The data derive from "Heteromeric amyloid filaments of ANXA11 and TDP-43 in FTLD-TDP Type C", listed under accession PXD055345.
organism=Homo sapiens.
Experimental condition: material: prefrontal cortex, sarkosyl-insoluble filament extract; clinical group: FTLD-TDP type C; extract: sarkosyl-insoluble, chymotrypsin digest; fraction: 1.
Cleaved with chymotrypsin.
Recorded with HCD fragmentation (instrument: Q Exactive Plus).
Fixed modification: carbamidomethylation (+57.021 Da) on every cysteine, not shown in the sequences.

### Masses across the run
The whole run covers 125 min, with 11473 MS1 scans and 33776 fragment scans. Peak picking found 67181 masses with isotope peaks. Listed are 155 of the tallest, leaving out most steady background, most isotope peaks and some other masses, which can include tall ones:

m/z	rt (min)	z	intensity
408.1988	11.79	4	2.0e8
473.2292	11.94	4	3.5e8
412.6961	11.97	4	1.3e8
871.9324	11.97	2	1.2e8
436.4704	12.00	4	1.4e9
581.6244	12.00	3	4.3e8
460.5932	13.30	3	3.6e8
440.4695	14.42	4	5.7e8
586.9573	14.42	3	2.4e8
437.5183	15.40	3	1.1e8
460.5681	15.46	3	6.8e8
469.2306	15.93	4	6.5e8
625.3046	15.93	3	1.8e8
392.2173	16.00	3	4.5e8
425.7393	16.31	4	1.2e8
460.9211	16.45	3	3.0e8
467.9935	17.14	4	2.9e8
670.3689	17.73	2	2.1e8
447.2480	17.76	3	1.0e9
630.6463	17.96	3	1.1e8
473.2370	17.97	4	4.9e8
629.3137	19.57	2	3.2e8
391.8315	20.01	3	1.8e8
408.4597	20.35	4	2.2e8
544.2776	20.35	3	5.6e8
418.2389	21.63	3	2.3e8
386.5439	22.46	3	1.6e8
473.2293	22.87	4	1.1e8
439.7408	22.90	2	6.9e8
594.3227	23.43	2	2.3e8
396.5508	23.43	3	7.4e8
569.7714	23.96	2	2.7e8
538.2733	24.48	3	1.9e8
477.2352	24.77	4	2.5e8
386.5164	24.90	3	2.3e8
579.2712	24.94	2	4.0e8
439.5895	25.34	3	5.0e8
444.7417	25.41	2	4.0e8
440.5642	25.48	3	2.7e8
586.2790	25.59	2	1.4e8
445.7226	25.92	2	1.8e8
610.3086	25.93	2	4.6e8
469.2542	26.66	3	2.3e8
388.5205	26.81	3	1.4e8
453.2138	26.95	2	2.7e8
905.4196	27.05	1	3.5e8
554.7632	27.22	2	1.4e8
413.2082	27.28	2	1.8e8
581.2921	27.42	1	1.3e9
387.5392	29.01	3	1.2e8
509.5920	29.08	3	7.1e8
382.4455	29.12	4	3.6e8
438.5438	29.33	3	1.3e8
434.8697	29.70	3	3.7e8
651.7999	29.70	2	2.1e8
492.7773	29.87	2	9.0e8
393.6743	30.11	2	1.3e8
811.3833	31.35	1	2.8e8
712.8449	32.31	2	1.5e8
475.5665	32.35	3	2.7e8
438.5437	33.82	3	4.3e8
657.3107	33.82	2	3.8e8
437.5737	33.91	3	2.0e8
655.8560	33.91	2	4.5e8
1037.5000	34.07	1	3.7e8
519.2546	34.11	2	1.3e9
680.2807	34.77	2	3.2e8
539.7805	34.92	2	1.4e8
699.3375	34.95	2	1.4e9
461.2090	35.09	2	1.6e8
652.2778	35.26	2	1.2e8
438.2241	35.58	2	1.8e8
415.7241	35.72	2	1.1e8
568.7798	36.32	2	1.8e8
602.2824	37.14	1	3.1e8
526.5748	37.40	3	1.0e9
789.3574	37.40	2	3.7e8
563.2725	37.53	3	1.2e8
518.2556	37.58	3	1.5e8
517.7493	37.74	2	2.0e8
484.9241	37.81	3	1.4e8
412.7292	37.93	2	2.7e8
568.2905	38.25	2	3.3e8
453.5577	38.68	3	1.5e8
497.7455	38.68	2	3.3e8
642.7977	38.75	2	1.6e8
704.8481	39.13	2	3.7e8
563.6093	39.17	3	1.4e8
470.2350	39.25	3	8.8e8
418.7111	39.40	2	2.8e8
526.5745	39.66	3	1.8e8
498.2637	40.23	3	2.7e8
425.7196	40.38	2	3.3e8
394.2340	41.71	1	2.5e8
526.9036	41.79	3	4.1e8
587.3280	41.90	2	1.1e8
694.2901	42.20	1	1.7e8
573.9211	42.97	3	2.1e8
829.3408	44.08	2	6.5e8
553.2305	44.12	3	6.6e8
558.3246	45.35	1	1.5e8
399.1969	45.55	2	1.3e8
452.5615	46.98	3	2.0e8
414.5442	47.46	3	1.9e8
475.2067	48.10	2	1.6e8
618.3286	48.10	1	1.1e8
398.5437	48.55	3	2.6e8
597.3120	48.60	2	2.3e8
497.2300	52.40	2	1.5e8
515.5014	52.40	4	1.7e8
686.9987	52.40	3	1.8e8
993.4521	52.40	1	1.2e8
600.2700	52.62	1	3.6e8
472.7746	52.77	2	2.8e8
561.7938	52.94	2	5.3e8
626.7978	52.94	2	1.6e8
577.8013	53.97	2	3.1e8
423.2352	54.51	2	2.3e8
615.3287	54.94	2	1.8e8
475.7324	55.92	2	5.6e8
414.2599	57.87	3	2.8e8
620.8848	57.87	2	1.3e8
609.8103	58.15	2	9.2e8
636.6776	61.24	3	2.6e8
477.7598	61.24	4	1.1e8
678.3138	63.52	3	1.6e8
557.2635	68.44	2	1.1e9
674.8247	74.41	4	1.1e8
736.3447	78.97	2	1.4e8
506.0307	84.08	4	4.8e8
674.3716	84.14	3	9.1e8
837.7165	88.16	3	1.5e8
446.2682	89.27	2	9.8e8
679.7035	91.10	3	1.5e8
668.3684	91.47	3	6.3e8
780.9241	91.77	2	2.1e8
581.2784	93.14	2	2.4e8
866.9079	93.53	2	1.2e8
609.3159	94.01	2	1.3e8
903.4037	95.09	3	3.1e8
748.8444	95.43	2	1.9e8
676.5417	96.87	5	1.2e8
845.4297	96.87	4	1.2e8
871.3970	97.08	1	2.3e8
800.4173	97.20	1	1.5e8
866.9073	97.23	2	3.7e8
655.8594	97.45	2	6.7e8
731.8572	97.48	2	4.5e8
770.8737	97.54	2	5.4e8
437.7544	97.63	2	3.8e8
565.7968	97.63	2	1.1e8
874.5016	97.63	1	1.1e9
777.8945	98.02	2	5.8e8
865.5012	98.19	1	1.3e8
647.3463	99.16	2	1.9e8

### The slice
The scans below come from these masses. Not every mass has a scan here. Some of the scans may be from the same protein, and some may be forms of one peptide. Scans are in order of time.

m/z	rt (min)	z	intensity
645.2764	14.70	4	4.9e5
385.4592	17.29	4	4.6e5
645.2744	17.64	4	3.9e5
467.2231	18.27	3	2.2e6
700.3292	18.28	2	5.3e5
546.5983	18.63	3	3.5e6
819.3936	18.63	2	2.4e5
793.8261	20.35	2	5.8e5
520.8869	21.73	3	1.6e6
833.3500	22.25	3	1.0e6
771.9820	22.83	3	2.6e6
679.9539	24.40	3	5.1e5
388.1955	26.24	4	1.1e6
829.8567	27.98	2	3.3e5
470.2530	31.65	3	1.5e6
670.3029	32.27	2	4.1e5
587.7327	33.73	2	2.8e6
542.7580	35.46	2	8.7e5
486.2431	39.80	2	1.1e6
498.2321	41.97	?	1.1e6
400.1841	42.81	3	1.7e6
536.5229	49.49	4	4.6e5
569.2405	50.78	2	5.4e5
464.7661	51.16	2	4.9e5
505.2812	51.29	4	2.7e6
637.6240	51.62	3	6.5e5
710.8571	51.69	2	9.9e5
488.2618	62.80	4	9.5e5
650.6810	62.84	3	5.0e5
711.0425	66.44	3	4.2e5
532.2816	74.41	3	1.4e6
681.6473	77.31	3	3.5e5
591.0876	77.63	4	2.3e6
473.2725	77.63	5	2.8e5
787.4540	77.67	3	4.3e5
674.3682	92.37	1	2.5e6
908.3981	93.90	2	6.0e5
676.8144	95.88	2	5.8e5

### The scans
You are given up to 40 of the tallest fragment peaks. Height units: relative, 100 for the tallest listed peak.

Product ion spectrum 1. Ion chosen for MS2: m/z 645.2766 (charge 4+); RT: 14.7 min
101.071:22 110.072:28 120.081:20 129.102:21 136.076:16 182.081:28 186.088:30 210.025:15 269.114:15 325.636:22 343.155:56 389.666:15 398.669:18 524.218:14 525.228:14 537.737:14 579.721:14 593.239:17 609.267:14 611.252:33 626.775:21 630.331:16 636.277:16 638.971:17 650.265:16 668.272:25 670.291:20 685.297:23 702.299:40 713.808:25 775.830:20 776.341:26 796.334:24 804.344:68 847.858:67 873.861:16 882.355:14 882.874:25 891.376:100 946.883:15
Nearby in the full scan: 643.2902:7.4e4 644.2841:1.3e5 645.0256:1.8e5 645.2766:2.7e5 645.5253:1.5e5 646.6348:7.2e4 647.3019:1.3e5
Candidate: GQHGSGSGQSSGFGQ[Deamidated]HESRSHQSSY picked at isotope +1
Confidence in the match: fairly confident
Next best: GQHGSGSGQSSGFGQHESRSHQ[Deamidated]SSY picked at isotope +1, doubtful
What each peak is for the first candidate: 101.071 -> Imm-Q; 110.072 -> Imm-H; 120.081 -> Imm-F; 136.076 -> Imm-Y; 182.081 -> y_1; 186.088 -> b_2; 269.114 -> y_2; 325.636 -> b_8-H2O^2; 389.666 -> b_9-H2O^2; 398.669 -> b_9^2; 524.218 -> b_6; 593.239 -> b_7-H2O; 609.267 -> y_10^2; 611.252 -> b_7; 650.265 -> b_8-H2O; 668.272 -> b_8; 685.297 -> y_19^3; 702.299 -> y_12^2; 775.830 -> y_13^2; 796.334 -> b_9; 804.344 -> y_14^2; 847.858 -> y_15^2; 882.874 -> y_16-NH3^2; 891.376 -> y_16^2; 946.883 -> y_17-NH3^2

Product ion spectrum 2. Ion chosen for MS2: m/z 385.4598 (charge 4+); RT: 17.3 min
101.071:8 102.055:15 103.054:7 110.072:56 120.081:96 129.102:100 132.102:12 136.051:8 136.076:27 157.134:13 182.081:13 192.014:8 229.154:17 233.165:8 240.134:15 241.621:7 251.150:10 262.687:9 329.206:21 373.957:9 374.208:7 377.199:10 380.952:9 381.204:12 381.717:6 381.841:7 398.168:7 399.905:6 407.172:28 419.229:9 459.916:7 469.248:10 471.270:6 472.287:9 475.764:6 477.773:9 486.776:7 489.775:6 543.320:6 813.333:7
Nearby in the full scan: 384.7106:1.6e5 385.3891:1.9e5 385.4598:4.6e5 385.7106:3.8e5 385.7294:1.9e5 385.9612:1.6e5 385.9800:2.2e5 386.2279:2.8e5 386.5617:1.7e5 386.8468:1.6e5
Candidate: HKTDSEDLQKKPL
Confidence in the match: fairly confident
What each peak is: 101.071 -> Imm-Q; 102.055 -> Imm-E; 110.072 -> Imm-H; 132.102 -> y_1; 229.154 -> y_2; 241.621 -> b_4^2; 381.204 -> p-NH3^4; 398.168 -> b_7-H2O^2; 407.172 -> b_7^2; 813.333 -> b_7

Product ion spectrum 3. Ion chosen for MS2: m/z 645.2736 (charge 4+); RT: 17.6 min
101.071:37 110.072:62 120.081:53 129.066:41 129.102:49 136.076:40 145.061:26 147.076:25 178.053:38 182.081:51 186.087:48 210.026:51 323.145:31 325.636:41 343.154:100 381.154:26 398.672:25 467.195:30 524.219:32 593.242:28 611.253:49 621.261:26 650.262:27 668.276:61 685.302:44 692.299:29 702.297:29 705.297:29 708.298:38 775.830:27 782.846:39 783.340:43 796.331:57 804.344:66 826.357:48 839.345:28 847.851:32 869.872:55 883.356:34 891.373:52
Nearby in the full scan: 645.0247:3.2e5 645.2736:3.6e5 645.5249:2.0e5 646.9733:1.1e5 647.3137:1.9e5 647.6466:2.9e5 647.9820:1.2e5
Candidate: GQHGSGSGQSSGFGQ[Deamidated]HESRSHQSSY picked at isotope +1
Confidence in the match: leaning
Next best: GQHGSGSGQSSGFGQHESRSHQ[Deamidated]SSY picked at isotope +1, doubtful
What each peak is for the first candidate: 101.071 -> Imm-Q; 110.072 -> Imm-H; 120.081 -> Imm-F; 136.076 -> Imm-Y; 145.061 -> int GS; 182.081 -> y_1; 186.087 -> b_2; 323.145 -> b_3; 325.636 -> b_8-H2O^2; 398.672 -> b_9^2; 467.195 -> b_5; 524.219 -> b_6; 593.242 -> b_7-H2O; 611.253 -> b_7; 621.261 -> y_5; 650.262 -> b_8-H2O; 668.276 -> b_8; 702.297 -> y_12^2; 708.298 -> y_6; 775.830 -> y_13^2; 796.331 -> b_9; 804.344 -> y_14^2; 839.345 -> y_15-NH3^2; 847.851 -> y_15^2; 883.356 -> b_10; 891.373 -> y_16^2

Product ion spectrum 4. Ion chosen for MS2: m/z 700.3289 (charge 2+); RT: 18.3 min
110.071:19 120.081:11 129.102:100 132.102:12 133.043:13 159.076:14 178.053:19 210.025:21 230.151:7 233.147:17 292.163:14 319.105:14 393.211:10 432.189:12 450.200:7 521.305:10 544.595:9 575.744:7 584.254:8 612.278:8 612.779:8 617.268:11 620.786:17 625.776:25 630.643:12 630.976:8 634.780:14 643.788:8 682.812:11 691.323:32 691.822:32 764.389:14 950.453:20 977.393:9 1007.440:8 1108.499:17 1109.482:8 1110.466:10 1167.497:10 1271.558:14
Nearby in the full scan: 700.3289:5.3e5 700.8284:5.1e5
Candidate: KYTKQDGECGTL
Confidence in the match: confident
What each peak is: 132.102 -> y_1; 133.043 -> Imm-C(cam); 159.076 -> int GT; 230.151 -> int TK; 233.147 -> y_2; 292.163 -> b_2; 319.105 -> int CGT; 393.211 -> b_3; 432.189 -> y_4-H2O; 450.200 -> y_4; 521.305 -> b_4; 575.744 -> b_10-NH3^2; 584.254 -> b_10^2; 625.776 -> b_11-H2O^2; 634.780 -> b_11^2; 691.323 -> p-H2O^2; 691.822 -> p-NH3^2; 764.389 -> b_6; 950.453 -> b_8; 1007.440 -> y_9; 1108.499 -> y_10; 1167.497 -> b_10; 1271.558 -> y_11

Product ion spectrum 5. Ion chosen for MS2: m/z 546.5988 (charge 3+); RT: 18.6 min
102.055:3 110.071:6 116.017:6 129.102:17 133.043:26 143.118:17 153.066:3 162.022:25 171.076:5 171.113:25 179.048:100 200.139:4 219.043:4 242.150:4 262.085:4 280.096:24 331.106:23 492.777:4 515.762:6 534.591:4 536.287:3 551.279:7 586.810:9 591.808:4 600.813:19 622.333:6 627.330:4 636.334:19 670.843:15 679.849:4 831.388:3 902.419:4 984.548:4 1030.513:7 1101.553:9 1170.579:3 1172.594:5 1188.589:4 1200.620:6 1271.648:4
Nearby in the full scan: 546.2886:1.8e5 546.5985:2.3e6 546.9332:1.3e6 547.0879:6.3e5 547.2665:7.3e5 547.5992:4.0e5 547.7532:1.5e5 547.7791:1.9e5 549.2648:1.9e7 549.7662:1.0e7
Candidate: VAAKIRTEDSEASTC
Confidence in the match: confident
What each peak is: 102.055 -> Imm-E; 133.043 -> Imm-C(cam); 143.118 -> a_2; 171.113 -> b_2; 179.048 -> y_1; 200.139 -> int AK; 242.150 -> b_3; 262.085 -> y_2-H2O; 280.096 -> y_2; 492.777 -> b_9^2; 536.287 -> b_10^2; 591.808 -> b_11-H2O^2; 600.813 -> b_11^2; 627.330 -> b_12-H2O^2; 636.334 -> b_12^2; 670.843 -> b_13-H2O^2; 679.849 -> b_13^2; 984.548 -> b_9; 1200.620 -> b_11; 1271.648 -> b_12

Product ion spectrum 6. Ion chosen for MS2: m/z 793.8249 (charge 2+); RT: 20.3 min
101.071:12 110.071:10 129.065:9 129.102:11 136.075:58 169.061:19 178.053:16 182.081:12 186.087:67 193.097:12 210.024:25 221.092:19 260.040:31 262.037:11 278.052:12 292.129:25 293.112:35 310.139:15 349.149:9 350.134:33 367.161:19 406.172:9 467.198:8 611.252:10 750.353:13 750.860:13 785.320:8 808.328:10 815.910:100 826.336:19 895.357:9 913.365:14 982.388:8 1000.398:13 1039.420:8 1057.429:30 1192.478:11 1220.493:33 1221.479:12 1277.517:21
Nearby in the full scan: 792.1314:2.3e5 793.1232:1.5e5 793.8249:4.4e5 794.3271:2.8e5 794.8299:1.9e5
Candidate: GQHGSGSSQSSGYGQY
Confidence in the match: confident
What each peak is: 101.071 -> Imm-Q; 110.071 -> Imm-H; 136.075 -> Imm-Y; 169.061 -> b_2-NH3; 182.081 -> y_1; 186.087 -> b_2; 193.097 -> int GY-CO; 221.092 -> int GY; 292.129 -> y_2-H2O; 293.112 -> y_2-NH3; 310.139 -> y_2; 349.149 -> y_3-H2O; 350.134 -> y_3-NH3; 367.161 -> y_3; 406.172 -> int GYGQ; 467.198 -> b_5; 611.252 -> b_7; 785.320 -> p-NH3^2; 808.328 -> b_9-H2O; 826.336 -> b_9; 895.357 -> b_10-H2O; 913.365 -> b_10; 982.388 -> b_11-H2O; 1000.398 -> b_11; 1039.420 -> b_12-H2O; 1057.429 -> b_12; 1220.493 -> b_13; 1277.517 -> b_14

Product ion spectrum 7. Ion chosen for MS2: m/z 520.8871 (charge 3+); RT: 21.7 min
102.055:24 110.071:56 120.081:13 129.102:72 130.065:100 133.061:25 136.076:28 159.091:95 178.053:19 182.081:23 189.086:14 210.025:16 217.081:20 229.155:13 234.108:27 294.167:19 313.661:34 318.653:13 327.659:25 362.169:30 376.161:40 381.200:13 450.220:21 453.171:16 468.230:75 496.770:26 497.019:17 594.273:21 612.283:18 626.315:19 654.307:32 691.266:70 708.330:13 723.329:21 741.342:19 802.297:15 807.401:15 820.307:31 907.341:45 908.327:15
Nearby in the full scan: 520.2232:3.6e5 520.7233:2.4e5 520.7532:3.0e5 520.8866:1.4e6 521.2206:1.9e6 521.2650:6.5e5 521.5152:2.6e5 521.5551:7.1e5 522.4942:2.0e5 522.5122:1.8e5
Candidate: RHSSWSEGEEHGY
Confidence in the match: confident
What each peak is: 102.055 -> Imm-E; 110.071 -> Imm-H; 136.076 -> Imm-Y; 159.091 -> Imm-W; 182.081 -> y_1; 189.086 -> int SE-CO; 217.081 -> int SE; 294.167 -> b_2; 318.653 -> b_5-H2O^2; 327.659 -> b_5^2; 362.169 -> b_6-H2O^2; 376.161 -> y_3; 381.200 -> b_3; 450.220 -> b_4-H2O; 453.171 -> int GEEH; 468.230 -> b_4; 626.315 -> a_5; 654.307 -> b_5; 691.266 -> y_6; 723.329 -> b_6-H2O; 741.342 -> b_6; 802.297 -> y_7-H2O; 820.307 -> y_7; 907.341 -> y_8

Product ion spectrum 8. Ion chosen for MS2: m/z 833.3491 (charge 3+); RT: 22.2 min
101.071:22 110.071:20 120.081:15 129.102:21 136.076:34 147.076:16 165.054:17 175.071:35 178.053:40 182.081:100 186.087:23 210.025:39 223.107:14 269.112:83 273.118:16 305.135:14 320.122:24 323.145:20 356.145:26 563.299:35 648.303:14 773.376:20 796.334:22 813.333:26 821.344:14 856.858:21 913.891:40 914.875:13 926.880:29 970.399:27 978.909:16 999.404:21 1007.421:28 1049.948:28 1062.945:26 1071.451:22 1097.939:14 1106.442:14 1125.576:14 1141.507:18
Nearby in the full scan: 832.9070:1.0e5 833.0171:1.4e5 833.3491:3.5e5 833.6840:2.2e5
Candidate: GQHGSGSGQSSGFGQ[Deamidated]HESRSGQSSY picked at isotope +1
Confidence in the match: leaning
Next best: GQHGSGSGQSSGFGQHESRSGQ[Deamidated]SSY picked at isotope +1, doubtful
What each peak is for the first candidate: 101.071 -> Imm-Q; 110.071 -> Imm-H; 120.081 -> Imm-F; 136.076 -> Imm-Y; 147.076 -> int SS-CO; 175.071 -> int SS; 182.081 -> y_1; 186.087 -> b_2; 269.112 -> y_2; 273.118 -> int SGQ; 305.135 -> b_3-H2O; 323.145 -> b_3; 356.145 -> y_3; 796.334 -> b_9; 926.880 -> b_19-NH3^2; 970.399 -> b_11; 978.909 -> b_20^2; 1007.421 -> b_21^2; 1062.945 -> b_22-NH3^2; 1071.451 -> b_22^2

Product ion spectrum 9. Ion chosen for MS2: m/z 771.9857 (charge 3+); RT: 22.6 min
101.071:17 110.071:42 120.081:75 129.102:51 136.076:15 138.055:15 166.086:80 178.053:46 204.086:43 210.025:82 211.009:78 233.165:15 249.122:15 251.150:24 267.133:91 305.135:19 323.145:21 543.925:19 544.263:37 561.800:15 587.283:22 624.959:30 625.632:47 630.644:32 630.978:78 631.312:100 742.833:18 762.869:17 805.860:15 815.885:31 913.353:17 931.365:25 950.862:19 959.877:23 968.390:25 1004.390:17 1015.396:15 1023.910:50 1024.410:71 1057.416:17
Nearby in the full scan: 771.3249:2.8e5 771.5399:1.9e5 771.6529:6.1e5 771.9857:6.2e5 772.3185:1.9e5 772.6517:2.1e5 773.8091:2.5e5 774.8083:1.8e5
Candidate: GQHGSGSSQSSGYGQ[Deamidated]HGSSSGQTF picked at isotope +1
Confidence in the match: tentative
Next best: GQHGSGSSQ[Deamidated]SSGYGQHGSSSGQTF picked at isotope +1, doubtful; GQHGSGSSQSSGYGQHGSSSGQ[Deamidated]TF picked at isotope +1, doubtful
What each peak is for the first candidate: 101.071 -> Imm-Q; 110.071 -> Imm-H; 120.081 -> Imm-F; 136.076 -> Imm-Y; 166.086 -> y_1; 249.122 -> y_2-H2O; 267.133 -> y_2; 305.135 -> b_3-H2O; 323.145 -> b_3; 931.365 -> b_20^2; 959.877 -> b_21^2; 1015.396 -> b_22-NH3^2; 1023.910 -> b_22^2; 1024.410 -> b_22^2 iso1; 1057.416 -> b_12

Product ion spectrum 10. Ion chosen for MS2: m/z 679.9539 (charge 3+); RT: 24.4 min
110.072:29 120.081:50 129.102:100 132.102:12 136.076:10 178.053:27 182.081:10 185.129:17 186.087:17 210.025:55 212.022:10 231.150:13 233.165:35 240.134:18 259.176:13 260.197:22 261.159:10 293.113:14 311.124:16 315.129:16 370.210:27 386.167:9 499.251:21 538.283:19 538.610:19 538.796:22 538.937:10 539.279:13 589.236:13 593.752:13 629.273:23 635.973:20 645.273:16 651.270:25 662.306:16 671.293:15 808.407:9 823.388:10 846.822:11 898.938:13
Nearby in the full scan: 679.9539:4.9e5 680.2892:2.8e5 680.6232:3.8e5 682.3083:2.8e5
Candidate: none found

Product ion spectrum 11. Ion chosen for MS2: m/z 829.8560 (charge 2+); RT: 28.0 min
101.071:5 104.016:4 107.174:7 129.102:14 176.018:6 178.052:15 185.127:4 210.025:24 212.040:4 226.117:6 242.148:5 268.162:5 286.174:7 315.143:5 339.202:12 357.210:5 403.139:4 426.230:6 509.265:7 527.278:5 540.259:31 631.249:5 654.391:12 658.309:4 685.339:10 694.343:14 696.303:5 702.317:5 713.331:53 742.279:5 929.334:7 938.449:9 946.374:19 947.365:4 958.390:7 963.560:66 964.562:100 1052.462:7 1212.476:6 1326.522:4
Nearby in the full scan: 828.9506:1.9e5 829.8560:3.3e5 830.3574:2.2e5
Candidate: GARENGQPQNCGGQW
Confidence in the match: tentative
What each peak is: 101.071 -> a_2; 315.143 -> y_2-H2O; 685.339 -> a_7; 696.303 -> b_7-NH3; 713.331 -> b_7; 938.449 -> b_9; 946.374 -> y_8

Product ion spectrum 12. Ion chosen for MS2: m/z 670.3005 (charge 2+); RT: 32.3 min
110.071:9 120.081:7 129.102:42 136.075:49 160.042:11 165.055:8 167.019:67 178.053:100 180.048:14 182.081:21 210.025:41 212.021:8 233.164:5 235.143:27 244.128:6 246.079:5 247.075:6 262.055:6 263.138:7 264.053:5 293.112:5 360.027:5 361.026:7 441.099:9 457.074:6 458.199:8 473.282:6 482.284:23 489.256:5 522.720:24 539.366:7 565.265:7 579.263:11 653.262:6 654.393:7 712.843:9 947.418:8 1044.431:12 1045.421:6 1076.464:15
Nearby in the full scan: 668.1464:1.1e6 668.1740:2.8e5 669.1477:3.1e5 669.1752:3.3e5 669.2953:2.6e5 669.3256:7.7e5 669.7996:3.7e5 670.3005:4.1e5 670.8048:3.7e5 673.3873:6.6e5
Candidate: YVEHRDDELY picked at isotope +1
Confidence in the match: confident
What each peak is: 110.071 -> Imm-H; 136.075 -> Imm-Y; 182.081 -> y_1; 235.143 -> a_2; 263.138 -> b_2; 458.199 -> b_7^2; 522.720 -> b_8^2; 579.263 -> b_9^2; 947.418 -> y_7; 1044.431 -> b_8; 1076.464 -> y_8

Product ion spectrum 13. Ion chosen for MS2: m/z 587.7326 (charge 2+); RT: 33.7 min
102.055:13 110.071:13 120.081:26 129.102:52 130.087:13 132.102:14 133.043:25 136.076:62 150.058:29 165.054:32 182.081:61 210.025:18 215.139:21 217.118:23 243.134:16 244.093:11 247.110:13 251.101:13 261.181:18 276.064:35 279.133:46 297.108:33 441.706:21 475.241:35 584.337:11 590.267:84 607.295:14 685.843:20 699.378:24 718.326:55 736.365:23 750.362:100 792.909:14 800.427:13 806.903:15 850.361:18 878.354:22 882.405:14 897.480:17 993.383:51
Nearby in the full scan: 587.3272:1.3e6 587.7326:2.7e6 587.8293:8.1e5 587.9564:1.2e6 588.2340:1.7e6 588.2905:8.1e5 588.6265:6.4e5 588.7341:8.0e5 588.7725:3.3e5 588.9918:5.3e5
Candidate: RNGFDQCDY
Confidence in the match: confident
What each peak is: 120.081 -> Imm-F; 133.043 -> Imm-C(cam); 136.076 -> Imm-Y; 182.081 -> y_1; 297.108 -> y_2; 475.241 -> b_4; 590.267 -> b_5; 718.326 -> b_6; 850.361 -> a_7; 878.354 -> b_7; 993.383 -> b_8

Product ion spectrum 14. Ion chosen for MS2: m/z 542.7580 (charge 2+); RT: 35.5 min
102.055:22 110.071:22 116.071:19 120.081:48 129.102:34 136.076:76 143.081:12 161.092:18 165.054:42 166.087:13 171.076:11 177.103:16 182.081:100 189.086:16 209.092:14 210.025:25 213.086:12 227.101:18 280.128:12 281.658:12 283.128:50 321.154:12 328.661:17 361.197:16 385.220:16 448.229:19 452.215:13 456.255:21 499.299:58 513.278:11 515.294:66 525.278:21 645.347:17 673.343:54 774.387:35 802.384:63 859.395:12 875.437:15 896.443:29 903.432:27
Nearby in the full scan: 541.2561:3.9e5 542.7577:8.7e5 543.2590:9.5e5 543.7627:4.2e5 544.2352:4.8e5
Candidate: GFRSPQETY
Confidence in the match: fairly confident
What each peak is: 102.055 -> Imm-E; 120.081 -> Imm-F; 136.076 -> Imm-Y; 177.103 -> a_2; 182.081 -> y_1; 283.128 -> y_2; 328.661 -> b_6-NH3^2; 361.197 -> b_3; 448.229 -> b_4; 452.215 -> b_8^2; 645.347 -> a_6; 673.343 -> b_6; 774.387 -> a_7; 802.384 -> b_7; 875.437 -> a_8; 903.432 -> b_8

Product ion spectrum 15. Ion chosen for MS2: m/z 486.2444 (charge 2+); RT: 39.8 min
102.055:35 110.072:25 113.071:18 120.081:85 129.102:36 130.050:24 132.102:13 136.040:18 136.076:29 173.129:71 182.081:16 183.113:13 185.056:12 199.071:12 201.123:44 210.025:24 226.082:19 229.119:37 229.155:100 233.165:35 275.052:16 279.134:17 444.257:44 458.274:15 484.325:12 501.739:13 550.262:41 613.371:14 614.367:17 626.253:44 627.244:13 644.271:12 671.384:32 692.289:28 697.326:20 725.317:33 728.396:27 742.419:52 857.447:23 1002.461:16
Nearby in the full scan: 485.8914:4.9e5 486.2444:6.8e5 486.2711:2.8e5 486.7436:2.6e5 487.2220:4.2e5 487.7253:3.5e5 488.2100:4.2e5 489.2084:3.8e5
Candidate: ENDERVPL
Confidence in the match: confident
What each peak is: 102.055 -> a_1; 132.102 -> y_1; 226.082 -> b_2-H2O; 229.155 -> y_2; 484.325 -> y_4; 613.371 -> y_5; 626.253 -> b_5-H2O; 627.244 -> b_5-NH3; 644.271 -> b_5; 725.317 -> b_6-H2O; 728.396 -> y_6

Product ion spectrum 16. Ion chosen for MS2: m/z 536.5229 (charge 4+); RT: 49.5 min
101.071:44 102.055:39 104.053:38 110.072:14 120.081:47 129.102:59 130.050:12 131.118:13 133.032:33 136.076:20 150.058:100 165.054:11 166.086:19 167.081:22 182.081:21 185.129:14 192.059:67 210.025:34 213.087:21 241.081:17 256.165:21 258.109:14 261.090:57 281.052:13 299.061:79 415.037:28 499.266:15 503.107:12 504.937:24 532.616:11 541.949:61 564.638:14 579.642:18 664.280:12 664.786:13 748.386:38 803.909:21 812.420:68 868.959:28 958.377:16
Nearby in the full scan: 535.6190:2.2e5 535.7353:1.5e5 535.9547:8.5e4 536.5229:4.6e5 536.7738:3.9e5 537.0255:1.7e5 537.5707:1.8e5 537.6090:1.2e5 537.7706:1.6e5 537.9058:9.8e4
Candidate: KKTLEEEAKTHEAQIQEM
Confidence in the match: fairly confident
What each peak is: 101.071 -> Imm-Q; 102.055 -> Imm-E; 104.053 -> Imm-M; 110.072 -> Imm-H; 129.102 -> b_2^2; 150.058 -> y_1; 258.109 -> int QE; 261.090 -> y_2-H2O; 499.266 -> b_13^3; 541.949 -> b_14^3; 579.642 -> b_15^3; 748.386 -> b_13^2; 803.909 -> b_14-NH3^2; 812.420 -> b_14^2; 868.959 -> b_15^2

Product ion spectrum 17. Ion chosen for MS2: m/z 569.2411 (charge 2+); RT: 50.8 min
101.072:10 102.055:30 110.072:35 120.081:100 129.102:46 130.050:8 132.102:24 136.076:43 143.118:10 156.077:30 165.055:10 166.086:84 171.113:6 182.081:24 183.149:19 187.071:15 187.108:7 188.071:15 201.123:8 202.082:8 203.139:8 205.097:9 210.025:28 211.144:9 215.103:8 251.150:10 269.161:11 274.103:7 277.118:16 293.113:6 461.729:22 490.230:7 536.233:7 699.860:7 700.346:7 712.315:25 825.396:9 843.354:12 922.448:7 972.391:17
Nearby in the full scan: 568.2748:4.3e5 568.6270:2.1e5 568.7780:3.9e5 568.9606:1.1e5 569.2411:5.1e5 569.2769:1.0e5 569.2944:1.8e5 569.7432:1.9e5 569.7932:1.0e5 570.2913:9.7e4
Candidate: KYEDYSGEF
Confidence in the match: fairly confident
What each peak is: 102.055 -> Imm-E; 120.081 -> Imm-F; 136.076 -> Imm-Y; 166.086 -> y_1; 274.103 -> int SGE; 277.118 -> y_2-H2O; 536.233 -> b_4; 843.354 -> b_7; 972.391 -> b_8

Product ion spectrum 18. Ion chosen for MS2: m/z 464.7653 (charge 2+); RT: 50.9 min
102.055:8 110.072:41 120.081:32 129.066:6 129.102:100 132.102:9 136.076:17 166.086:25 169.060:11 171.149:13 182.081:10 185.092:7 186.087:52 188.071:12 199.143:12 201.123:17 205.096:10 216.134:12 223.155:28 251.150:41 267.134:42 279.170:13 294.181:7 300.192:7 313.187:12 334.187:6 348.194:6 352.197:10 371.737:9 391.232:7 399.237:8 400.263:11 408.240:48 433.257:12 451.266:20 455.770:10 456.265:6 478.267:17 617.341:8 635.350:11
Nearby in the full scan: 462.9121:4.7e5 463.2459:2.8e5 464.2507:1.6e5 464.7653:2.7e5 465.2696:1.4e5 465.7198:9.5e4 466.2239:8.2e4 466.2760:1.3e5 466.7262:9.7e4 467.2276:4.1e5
Candidate: HLTVPSKF
Confidence in the match: confident
What each peak is: 110.072 -> Imm-H; 120.081 -> Imm-F; 166.086 -> y_1; 223.155 -> a_2; 251.150 -> b_2; 294.181 -> y_2; 313.187 -> int PSK; 334.187 -> b_3-H2O; 352.197 -> b_3; 433.257 -> b_4-H2O; 451.266 -> b_4; 478.267 -> y_4; 617.341 -> b_6-H2O; 635.350 -> b_6

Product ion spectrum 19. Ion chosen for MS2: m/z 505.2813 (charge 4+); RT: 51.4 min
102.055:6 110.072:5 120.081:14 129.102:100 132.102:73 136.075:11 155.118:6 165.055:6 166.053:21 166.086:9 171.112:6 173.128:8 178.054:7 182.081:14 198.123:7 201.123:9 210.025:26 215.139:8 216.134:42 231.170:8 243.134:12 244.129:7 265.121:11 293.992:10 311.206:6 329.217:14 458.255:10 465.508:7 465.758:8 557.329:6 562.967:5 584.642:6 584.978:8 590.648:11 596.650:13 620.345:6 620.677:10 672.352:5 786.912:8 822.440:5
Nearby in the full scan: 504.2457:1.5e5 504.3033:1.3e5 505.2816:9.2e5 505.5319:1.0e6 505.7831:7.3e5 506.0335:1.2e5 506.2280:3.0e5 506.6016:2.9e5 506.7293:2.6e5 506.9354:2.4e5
Candidate: SKIEVDKN[Deamidated]GKDLKETTVL
Confidence in the match: leaning
What each peak is: 102.055 -> Imm-E; 132.102 -> y_1; 198.123 -> b_2-H2O; 216.134 -> b_2; 231.170 -> y_2; 311.206 -> b_3-H2O; 329.217 -> b_3; 557.329 -> b_5; 562.967 -> b_15^3; 596.650 -> b_16^3; 672.352 -> b_6

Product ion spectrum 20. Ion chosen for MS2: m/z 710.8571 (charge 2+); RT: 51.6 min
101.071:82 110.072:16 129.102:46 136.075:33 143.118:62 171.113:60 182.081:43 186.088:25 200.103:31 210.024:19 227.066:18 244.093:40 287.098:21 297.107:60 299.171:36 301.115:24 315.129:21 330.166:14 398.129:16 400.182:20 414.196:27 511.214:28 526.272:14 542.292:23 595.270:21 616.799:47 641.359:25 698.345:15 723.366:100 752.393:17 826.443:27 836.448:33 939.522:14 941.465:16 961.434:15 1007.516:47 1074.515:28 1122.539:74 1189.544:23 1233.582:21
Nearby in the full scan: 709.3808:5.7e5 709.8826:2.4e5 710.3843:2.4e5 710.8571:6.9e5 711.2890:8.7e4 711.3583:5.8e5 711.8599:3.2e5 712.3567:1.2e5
Candidate: VAQN[Deamidated]GNIKIGQDY
Confidence in the match: confident
What each peak is: 101.071 -> Imm-Q; 136.075 -> Imm-Y; 143.118 -> a_2; 171.113 -> b_2; 182.081 -> y_1; 186.088 -> int GQ; 200.103 -> int AQ; 244.093 -> int QN[Deamidated]; 287.098 -> int N[Deamidated]GN; 297.107 -> y_2; 299.171 -> b_3; 301.115 -> int QN[Deamidated]G; 315.129 -> int AQN[Deamidated]; 400.182 -> int N[Deamidated]GNI; 414.196 -> b_4; 595.270 -> y_5; 616.799 -> y_11-H2O^2; 698.345 -> b_7; 723.366 -> y_6; 826.443 -> b_8; 836.448 -> y_7; 939.522 -> b_9; 1007.516 -> y_9; 1122.539 -> y_10; 1233.582 -> y_11-NH3

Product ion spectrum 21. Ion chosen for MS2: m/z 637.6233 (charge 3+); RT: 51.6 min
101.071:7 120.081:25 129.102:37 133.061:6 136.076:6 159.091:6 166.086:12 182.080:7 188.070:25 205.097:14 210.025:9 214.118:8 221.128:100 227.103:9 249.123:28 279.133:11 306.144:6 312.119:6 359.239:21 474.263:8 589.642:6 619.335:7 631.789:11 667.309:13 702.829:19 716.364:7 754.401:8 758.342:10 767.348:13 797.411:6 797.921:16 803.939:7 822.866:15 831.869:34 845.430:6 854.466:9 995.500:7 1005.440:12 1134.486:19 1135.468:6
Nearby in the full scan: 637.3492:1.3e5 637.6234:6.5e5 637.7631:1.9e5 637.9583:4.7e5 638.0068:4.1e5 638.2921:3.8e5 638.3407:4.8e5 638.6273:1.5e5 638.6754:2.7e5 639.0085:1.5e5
Candidate: TFEEAAKECENQDARL
Confidence in the match: confident
What each peak is: 101.071 -> Imm-Q; 120.081 -> Imm-F; 221.128 -> a_2; 249.123 -> b_2; 359.239 -> y_3; 474.263 -> y_4; 631.789 -> y_10^2; 667.309 -> y_11^2; 702.829 -> y_12^2; 716.364 -> y_6; 758.342 -> y_13-H2O^2; 767.348 -> y_13^2; 822.866 -> y_14-H2O^2; 831.869 -> y_14^2; 1005.440 -> y_8; 1134.486 -> y_9

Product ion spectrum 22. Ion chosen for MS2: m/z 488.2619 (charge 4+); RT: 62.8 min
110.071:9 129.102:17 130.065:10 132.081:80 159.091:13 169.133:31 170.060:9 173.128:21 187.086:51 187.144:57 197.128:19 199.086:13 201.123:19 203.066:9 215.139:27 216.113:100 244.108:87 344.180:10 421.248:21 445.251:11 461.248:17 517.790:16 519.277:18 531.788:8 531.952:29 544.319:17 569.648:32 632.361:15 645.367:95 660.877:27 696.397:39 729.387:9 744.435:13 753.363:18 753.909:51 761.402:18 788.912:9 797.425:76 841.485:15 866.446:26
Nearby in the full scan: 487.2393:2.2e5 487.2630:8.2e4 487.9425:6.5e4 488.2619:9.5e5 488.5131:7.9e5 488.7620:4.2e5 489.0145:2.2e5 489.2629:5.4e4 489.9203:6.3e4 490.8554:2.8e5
Candidate: GWLSDASVRHPVTVARAQ
Confidence in the match: confident
What each peak is: 110.071 -> Imm-H; 159.091 -> Imm-W; 169.133 -> int PV-CO; 173.128 -> int LS-CO; 197.128 -> int PV; 201.123 -> int LS; 203.066 -> int SD; 216.113 -> a_2; 244.108 -> b_2; 421.248 -> y_8^2; 445.251 -> y_4; 531.952 -> y_15^3; 544.319 -> y_5; 569.648 -> y_16^3; 645.367 -> y_6; 660.877 -> y_12^2; 696.397 -> y_13^2; 744.435 -> y_7; 753.909 -> y_14^2; 788.912 -> b_15^2; 797.425 -> y_15^2; 841.485 -> y_8

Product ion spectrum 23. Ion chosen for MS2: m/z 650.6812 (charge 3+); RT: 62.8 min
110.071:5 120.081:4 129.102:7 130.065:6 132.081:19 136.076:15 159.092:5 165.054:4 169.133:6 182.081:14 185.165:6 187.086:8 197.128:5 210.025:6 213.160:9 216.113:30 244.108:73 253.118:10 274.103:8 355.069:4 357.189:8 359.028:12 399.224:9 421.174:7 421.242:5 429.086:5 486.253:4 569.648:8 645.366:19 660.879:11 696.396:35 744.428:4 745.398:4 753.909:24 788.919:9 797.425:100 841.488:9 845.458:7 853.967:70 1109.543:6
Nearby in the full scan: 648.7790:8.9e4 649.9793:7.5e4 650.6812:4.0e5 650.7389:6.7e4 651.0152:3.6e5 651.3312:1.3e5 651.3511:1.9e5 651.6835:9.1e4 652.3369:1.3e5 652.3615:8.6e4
The same neutral mass as scan 22, in a different charge state and at about the same time. Recurring here: scan 22's y_6, y_7, y_8, y_12^2, y_13^2, y_14^2, y_15^2 and y_16^3.
Candidate: GWLSDASVRHPVTVARAQ
Confidence in the match: confident
What each peak is: 110.071 -> Imm-H; 159.092 -> Imm-W; 169.133 -> int PV-CO; 197.128 -> int PV; 216.113 -> a_2; 244.108 -> b_2; 274.103 -> int SDA; 357.189 -> b_3; 569.648 -> y_16^3; 645.366 -> y_6; 660.879 -> y_12^2; 696.396 -> y_13^2; 744.428 -> y_7; 745.398 -> y_14-NH3^2; 753.909 -> y_14^2; 788.919 -> b_15^2; 797.425 -> y_15^2; 841.488 -> y_8; 845.458 -> y_16-NH3^2; 853.967 -> y_16^2; 1109.543 -> b_10

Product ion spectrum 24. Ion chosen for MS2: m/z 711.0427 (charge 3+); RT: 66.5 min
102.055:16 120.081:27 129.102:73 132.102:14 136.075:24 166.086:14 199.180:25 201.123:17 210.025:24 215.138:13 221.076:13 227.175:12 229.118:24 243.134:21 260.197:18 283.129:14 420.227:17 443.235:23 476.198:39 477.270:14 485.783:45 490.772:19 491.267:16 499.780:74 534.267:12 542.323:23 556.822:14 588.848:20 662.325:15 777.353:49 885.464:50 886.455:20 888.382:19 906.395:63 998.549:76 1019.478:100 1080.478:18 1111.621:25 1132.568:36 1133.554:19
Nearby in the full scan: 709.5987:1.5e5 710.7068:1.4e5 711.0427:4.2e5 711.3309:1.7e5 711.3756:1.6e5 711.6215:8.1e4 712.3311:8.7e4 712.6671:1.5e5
Candidate: KKLEEEQIILEDQNCKL picked at isotope +1
Confidence in the match: confident
What each peak is: 102.055 -> Imm-E; 129.102 -> b_2^2; 132.102 -> y_1; 199.180 -> int II-CO; 215.138 -> int LE-CO; 227.175 -> int II; 243.134 -> int LE; 260.197 -> y_2; 420.227 -> y_3; 443.235 -> b_7^2; 490.772 -> b_8-H2O^2; 491.267 -> b_8-NH3^2; 499.780 -> b_8^2; 534.267 -> y_4; 662.325 -> y_5; 777.353 -> y_6; 885.464 -> b_7; 888.382 -> y_7-H2O; 906.395 -> y_7; 998.549 -> b_8; 1019.478 -> y_8; 1111.621 -> b_9; 1132.568 -> y_9

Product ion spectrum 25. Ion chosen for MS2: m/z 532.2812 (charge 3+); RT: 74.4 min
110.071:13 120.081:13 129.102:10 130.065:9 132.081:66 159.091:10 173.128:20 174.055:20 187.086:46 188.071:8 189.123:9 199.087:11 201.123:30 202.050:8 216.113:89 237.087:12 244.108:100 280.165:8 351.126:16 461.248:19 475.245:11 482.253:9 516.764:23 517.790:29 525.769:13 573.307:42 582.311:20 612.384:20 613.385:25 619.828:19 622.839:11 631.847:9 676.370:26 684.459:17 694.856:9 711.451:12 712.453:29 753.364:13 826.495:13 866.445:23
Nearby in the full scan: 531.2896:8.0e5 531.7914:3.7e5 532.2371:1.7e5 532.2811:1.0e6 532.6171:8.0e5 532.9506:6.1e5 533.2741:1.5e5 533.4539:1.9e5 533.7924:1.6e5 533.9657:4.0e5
Relative to scan 22, this peptide measures about 355.20 Da lighter. Shared peaks include that scan's b_2. Moved by the same mass, divided by the ion's charge: that scan's y_5 to 189.123 (y_2 here), y_15^2 to 619.828 (y_12^2 here).
Candidate: GWLSDASVRHPVTVA
Confidence in the match: tentative
What each peak is: 110.071 -> Imm-H; 159.091 -> Imm-W; 189.123 -> y_2; 216.113 -> a_2; 244.108 -> b_2; 619.828 -> y_12^2; 676.370 -> y_13^2; 694.856 -> b_13-H2O^2

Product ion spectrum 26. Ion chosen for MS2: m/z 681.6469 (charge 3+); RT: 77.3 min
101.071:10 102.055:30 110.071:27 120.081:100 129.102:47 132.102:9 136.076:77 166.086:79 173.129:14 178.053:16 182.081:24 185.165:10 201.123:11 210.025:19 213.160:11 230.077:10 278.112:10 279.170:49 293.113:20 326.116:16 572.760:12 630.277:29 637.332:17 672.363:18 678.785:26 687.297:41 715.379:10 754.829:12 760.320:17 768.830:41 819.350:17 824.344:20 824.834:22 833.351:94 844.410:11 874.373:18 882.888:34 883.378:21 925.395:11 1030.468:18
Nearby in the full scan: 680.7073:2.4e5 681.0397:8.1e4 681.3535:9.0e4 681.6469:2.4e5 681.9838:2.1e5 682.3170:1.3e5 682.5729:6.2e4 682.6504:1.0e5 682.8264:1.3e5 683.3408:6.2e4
Candidate: VRSKDEEADNDNYEVLF
Confidence in the match: confident
What each peak is: 102.055 -> Imm-E; 120.081 -> b_2-NH3^2; 136.076 -> Imm-Y; 166.086 -> y_1; 185.165 -> int VL-CO; 213.160 -> int VL; 230.077 -> int DN; 278.112 -> int NY; 279.170 -> y_2; 293.113 -> int YE; 572.760 -> b_10^2; 630.277 -> b_11^2; 678.785 -> b_12-NH3^2; 687.297 -> b_12^2; 715.379 -> b_6; 760.320 -> b_13-NH3^2; 768.830 -> b_13^2; 824.344 -> b_14-H2O^2; 824.834 -> b_14-NH3^2; 833.351 -> b_14^2; 844.410 -> b_7; 874.373 -> b_15-NH3^2; 882.888 -> b_15^2; 1030.468 -> b_9

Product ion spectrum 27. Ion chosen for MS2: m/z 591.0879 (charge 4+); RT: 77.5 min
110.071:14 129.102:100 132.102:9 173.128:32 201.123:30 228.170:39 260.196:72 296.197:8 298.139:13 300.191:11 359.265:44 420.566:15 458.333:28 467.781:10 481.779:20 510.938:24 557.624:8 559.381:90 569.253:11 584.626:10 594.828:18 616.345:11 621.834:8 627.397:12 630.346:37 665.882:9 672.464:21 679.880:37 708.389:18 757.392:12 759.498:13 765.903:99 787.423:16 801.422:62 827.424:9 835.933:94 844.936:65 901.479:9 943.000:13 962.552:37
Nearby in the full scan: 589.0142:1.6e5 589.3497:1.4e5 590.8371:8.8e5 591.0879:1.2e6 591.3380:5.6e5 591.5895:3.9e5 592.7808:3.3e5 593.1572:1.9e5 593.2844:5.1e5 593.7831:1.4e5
Candidate: KGRVSVPTHPEAVGDASLTVVKL picked at isotope +1
Confidence in the match: confident
What each peak is: 110.071 -> Imm-H; 132.102 -> y_1; 173.128 -> int SL-CO; 201.123 -> int SL; 228.170 -> int VK; 260.196 -> y_2; 298.139 -> int PEA; 300.191 -> int TVV; 359.265 -> y_3; 420.566 -> b_12^3; 458.333 -> y_4; 481.779 -> b_9^2; 510.938 -> b_15^3; 559.381 -> y_5; 569.253 -> int PEAVGD; 594.828 -> b_11^2; 621.834 -> b_12-NH3^2; 627.397 -> b_6; 630.346 -> b_12^2; 672.464 -> y_6; 679.880 -> b_13^2; 708.389 -> b_14^2; 757.392 -> b_15-NH3^2; 759.498 -> y_7; 765.903 -> b_15^2; 801.422 -> b_16^2; 835.933 -> b_17-H2O^2; 844.936 -> b_17^2; 901.479 -> b_18^2; 943.000 -> b_19-H2O^2; 962.552 -> b_9

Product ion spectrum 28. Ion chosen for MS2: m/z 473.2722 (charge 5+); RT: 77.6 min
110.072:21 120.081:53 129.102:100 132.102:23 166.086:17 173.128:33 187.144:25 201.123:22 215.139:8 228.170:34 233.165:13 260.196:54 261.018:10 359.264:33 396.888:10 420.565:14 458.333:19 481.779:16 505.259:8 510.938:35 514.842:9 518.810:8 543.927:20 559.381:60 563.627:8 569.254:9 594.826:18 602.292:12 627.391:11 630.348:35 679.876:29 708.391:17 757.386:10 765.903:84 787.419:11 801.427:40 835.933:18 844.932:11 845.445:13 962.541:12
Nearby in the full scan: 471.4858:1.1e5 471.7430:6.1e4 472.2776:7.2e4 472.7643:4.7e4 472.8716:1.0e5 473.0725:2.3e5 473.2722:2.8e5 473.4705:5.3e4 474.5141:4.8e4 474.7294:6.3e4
Candidate: KGRVSVPTHPEAVGDASLTVVKL picked at isotope +2
Confidence in the match: confident
What each peak is: 110.072 -> Imm-H; 132.102 -> y_1; 173.128 -> int SL-CO; 187.144 -> int LT-CO; 201.123 -> int SL; 215.139 -> int LT; 228.170 -> int VK; 260.196 -> y_2; 359.264 -> y_3; 396.888 -> b_11^3; 420.565 -> b_12^3; 458.333 -> y_4; 481.779 -> b_9^2; 510.938 -> b_15^3; 559.381 -> y_5; 563.627 -> b_17^3; 569.254 -> int PEAVGD; 594.826 -> b_11^2; 627.391 -> b_6; 630.348 -> b_12^2; 679.876 -> b_13^2; 708.391 -> b_14^2; 757.386 -> b_15-NH3^2; 765.903 -> b_15^2; 801.427 -> b_16^2; 835.933 -> b_17-H2O^2; 844.932 -> b_17^2; 962.541 -> b_9

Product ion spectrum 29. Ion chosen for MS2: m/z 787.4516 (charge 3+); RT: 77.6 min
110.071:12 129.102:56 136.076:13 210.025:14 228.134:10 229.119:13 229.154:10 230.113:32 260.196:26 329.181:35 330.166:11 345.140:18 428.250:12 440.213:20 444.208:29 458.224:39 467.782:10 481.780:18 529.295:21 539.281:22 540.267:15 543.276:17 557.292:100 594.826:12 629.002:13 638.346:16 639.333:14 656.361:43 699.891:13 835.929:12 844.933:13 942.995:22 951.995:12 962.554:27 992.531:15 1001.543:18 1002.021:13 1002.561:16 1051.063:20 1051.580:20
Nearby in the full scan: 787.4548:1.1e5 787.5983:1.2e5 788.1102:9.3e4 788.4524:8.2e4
Candidate: KGRVSVPTHPEAVGDASLTVVKL
Confidence in the match: fairly confident
What each peak is: 110.071 -> Imm-H; 228.134 -> int AVG; 260.196 -> y_2; 481.780 -> b_9^2; 594.826 -> b_11^2; 699.891 -> y_14^2; 835.929 -> b_17-H2O^2; 844.933 -> b_17^2; 942.995 -> b_19-H2O^2; 951.995 -> b_19^2; 962.554 -> b_9; 992.531 -> b_20-H2O^2; 1001.543 -> b_20^2; 1051.063 -> b_21^2

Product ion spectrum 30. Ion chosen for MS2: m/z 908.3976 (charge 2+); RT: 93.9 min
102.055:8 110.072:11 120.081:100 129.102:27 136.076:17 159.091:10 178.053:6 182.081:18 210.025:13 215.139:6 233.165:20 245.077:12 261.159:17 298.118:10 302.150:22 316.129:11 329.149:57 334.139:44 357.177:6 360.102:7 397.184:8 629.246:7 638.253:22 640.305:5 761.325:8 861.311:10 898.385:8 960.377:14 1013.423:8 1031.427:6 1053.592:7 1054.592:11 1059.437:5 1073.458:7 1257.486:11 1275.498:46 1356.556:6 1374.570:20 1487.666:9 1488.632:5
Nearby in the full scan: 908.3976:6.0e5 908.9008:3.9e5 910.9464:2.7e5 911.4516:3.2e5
Candidate: EWVKDEEDEDVLFY
Confidence in the match: fairly confident
What each peak is: 102.055 -> a_1; 120.081 -> Imm-F; 136.076 -> Imm-Y; 159.091 -> Imm-W; 182.081 -> y_1; 233.165 -> int LF-CO; 245.077 -> int DE; 261.159 -> int LF; 298.118 -> b_2-H2O; 316.129 -> b_2; 329.149 -> y_2; 360.102 -> int DED; 397.184 -> b_3-H2O; 629.246 -> b_10-H2O^2; 638.253 -> b_10^2; 640.305 -> b_5-H2O; 898.385 -> b_7-H2O; 1013.423 -> b_8-H2O; 1031.427 -> b_8; 1257.486 -> b_10-H2O; 1275.498 -> b_10; 1356.556 -> b_11-H2O; 1374.570 -> b_11

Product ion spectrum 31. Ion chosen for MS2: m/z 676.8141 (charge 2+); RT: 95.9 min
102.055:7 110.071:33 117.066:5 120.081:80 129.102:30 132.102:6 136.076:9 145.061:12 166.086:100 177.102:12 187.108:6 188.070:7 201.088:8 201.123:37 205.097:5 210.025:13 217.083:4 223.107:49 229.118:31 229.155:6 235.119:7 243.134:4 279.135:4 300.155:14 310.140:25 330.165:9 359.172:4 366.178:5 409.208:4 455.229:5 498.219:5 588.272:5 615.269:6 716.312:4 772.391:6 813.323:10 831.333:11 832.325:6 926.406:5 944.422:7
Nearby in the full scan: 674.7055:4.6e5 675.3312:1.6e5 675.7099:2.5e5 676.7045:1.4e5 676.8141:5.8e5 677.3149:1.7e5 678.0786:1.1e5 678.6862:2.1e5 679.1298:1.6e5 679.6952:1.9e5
Candidate: DLAEGESELVSGF
Confidence in the match: confident
What each peak is: 102.055 -> Imm-E; 117.066 -> int SG-CO; 120.081 -> Imm-F; 145.061 -> int SG; 166.086 -> y_1; 187.108 -> int VS; 201.088 -> int AE; 201.123 -> a_2; 205.097 -> y_2-H2O; 217.083 -> int ES; 223.107 -> y_2; 229.118 -> b_2; 243.134 -> int EL; 300.155 -> b_3; 310.140 -> y_3; 330.165 -> int SEL; 409.208 -> y_4; 813.323 -> b_8-H2O; 831.333 -> b_8; 926.406 -> b_9-H2O; 944.422 -> b_9

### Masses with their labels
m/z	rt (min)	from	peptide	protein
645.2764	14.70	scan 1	GQHGSGSGQSSGFGQ[Deamidated]HESRSHQSSY picked at isotope +1	FLG2, a contaminant
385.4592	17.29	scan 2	HKTDSEDLQKKPL	PREPL
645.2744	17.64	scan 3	GQHGSGSGQSSGFGQ[Deamidated]HESRSHQSSY picked at isotope +1 (uncertain)	FLG2, a contaminant
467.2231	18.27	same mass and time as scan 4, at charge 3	KYTKQDGECGTL	FLG2, a contaminant
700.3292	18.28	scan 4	KYTKQDGECGTL	FLG2, a contaminant
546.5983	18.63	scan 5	VAAKIRTEDSEASTC	PREPL
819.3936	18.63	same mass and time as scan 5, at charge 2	VAAKIRTEDSEASTC	PREPL
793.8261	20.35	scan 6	GQHGSGSSQSSGYGQY	FLG2, a contaminant
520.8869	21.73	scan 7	RHSSWSEGEEHGY	FLG2, a contaminant
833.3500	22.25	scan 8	GQHGSGSGQSSGFGQ[Deamidated]HESRSGQSSY picked at isotope +1 (uncertain)	FLG2, a contaminant
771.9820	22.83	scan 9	GQHGSGSSQSSGYGQ[Deamidated]HGSSSGQTF picked at isotope +1 (uncertain)	FLG2, a contaminant
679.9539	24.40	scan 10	unlabelled	-
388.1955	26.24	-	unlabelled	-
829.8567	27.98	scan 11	GARENGQPQNCGGQW (uncertain)	FLG2, a contaminant, if the peptide is right
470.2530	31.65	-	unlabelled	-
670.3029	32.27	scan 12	YVEHRDDELY picked at isotope +1	PREPL
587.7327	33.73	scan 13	RNGFDQCDY	VCAN
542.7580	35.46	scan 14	GFRSPQETY	VCAN
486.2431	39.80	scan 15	ENDERVPL	PREPL
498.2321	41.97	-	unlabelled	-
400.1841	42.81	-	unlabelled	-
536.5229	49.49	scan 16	KKTLEEEAKTHEAQIQEM	MYH9
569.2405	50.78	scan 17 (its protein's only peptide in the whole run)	KYEDYSGEF	DOCK9 (rests on one peptide)
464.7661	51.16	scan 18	HLTVPSKF	VCAN
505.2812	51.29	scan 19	SKIEVDKN[Deamidated]GKDLKETTVL (uncertain)	VCAN, if the peptide is right
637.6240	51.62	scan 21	TFEEAAKECENQDARL	VCAN
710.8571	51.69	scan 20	VAQN[Deamidated]GNIKIGQDY	VCAN
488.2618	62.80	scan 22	GWLSDASVRHPVTVARAQ	VCAN
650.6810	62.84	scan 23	GWLSDASVRHPVTVARAQ	VCAN
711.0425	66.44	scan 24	KKLEEEQIILEDQNCKL picked at isotope +1	MYH9
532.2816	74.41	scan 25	GWLSDASVRHPVTVA (uncertain)	VCAN, if the peptide is right
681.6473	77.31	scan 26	VRSKDEEADNDNYEVLF	PREPL
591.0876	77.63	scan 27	KGRVSVPTHPEAVGDASLTVVKL picked at isotope +1	VCAN
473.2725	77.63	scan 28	KGRVSVPTHPEAVGDASLTVVKL picked at isotope +2	VCAN
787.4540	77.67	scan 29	KGRVSVPTHPEAVGDASLTVVKL	VCAN
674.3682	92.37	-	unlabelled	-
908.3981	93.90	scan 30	EWVKDEEDEDVLFY	PREPL
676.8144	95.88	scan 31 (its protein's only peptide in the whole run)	DLAEGESELVSGF	MT-ND1 (rests on one peptide)

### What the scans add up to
- Scans 1, 3, 4, 6, 7, 8 and 9: 6 peptides of Filaggrin-2 (FLG2, Q5D862), a common contaminant. These scans cover residues 17-28, 130-142, 544-559, 594-618, 821-845 and 923-946 of its 2391 residues. Scan 11 may belong here too.
- Scans 2, 5, 12, 15, 26 and 30: 6 peptides of Prolyl endopeptidase-like (PREPL, Q4J6C6). These scans cover residues 130-146, 170-184, 206-219, 302-311, 462-474 and 643-650 of its 727 residues.
- Scans 13, 14, 18, 20, 21, 22, 23, 27, 28 and 29: 7 peptides of Versican core protein (VCAN, P13611). These scans cover residues 85-120, 231-239, 254-277 and 288-314 of its 3396 residues. Scans 19 and 25 may belong here too.
- Scans 16 and 24: 2 peptides of Myosin-9 (MYH9, P35579). These scans cover residues 974-990 and 1173-1190 of its 1960 residues.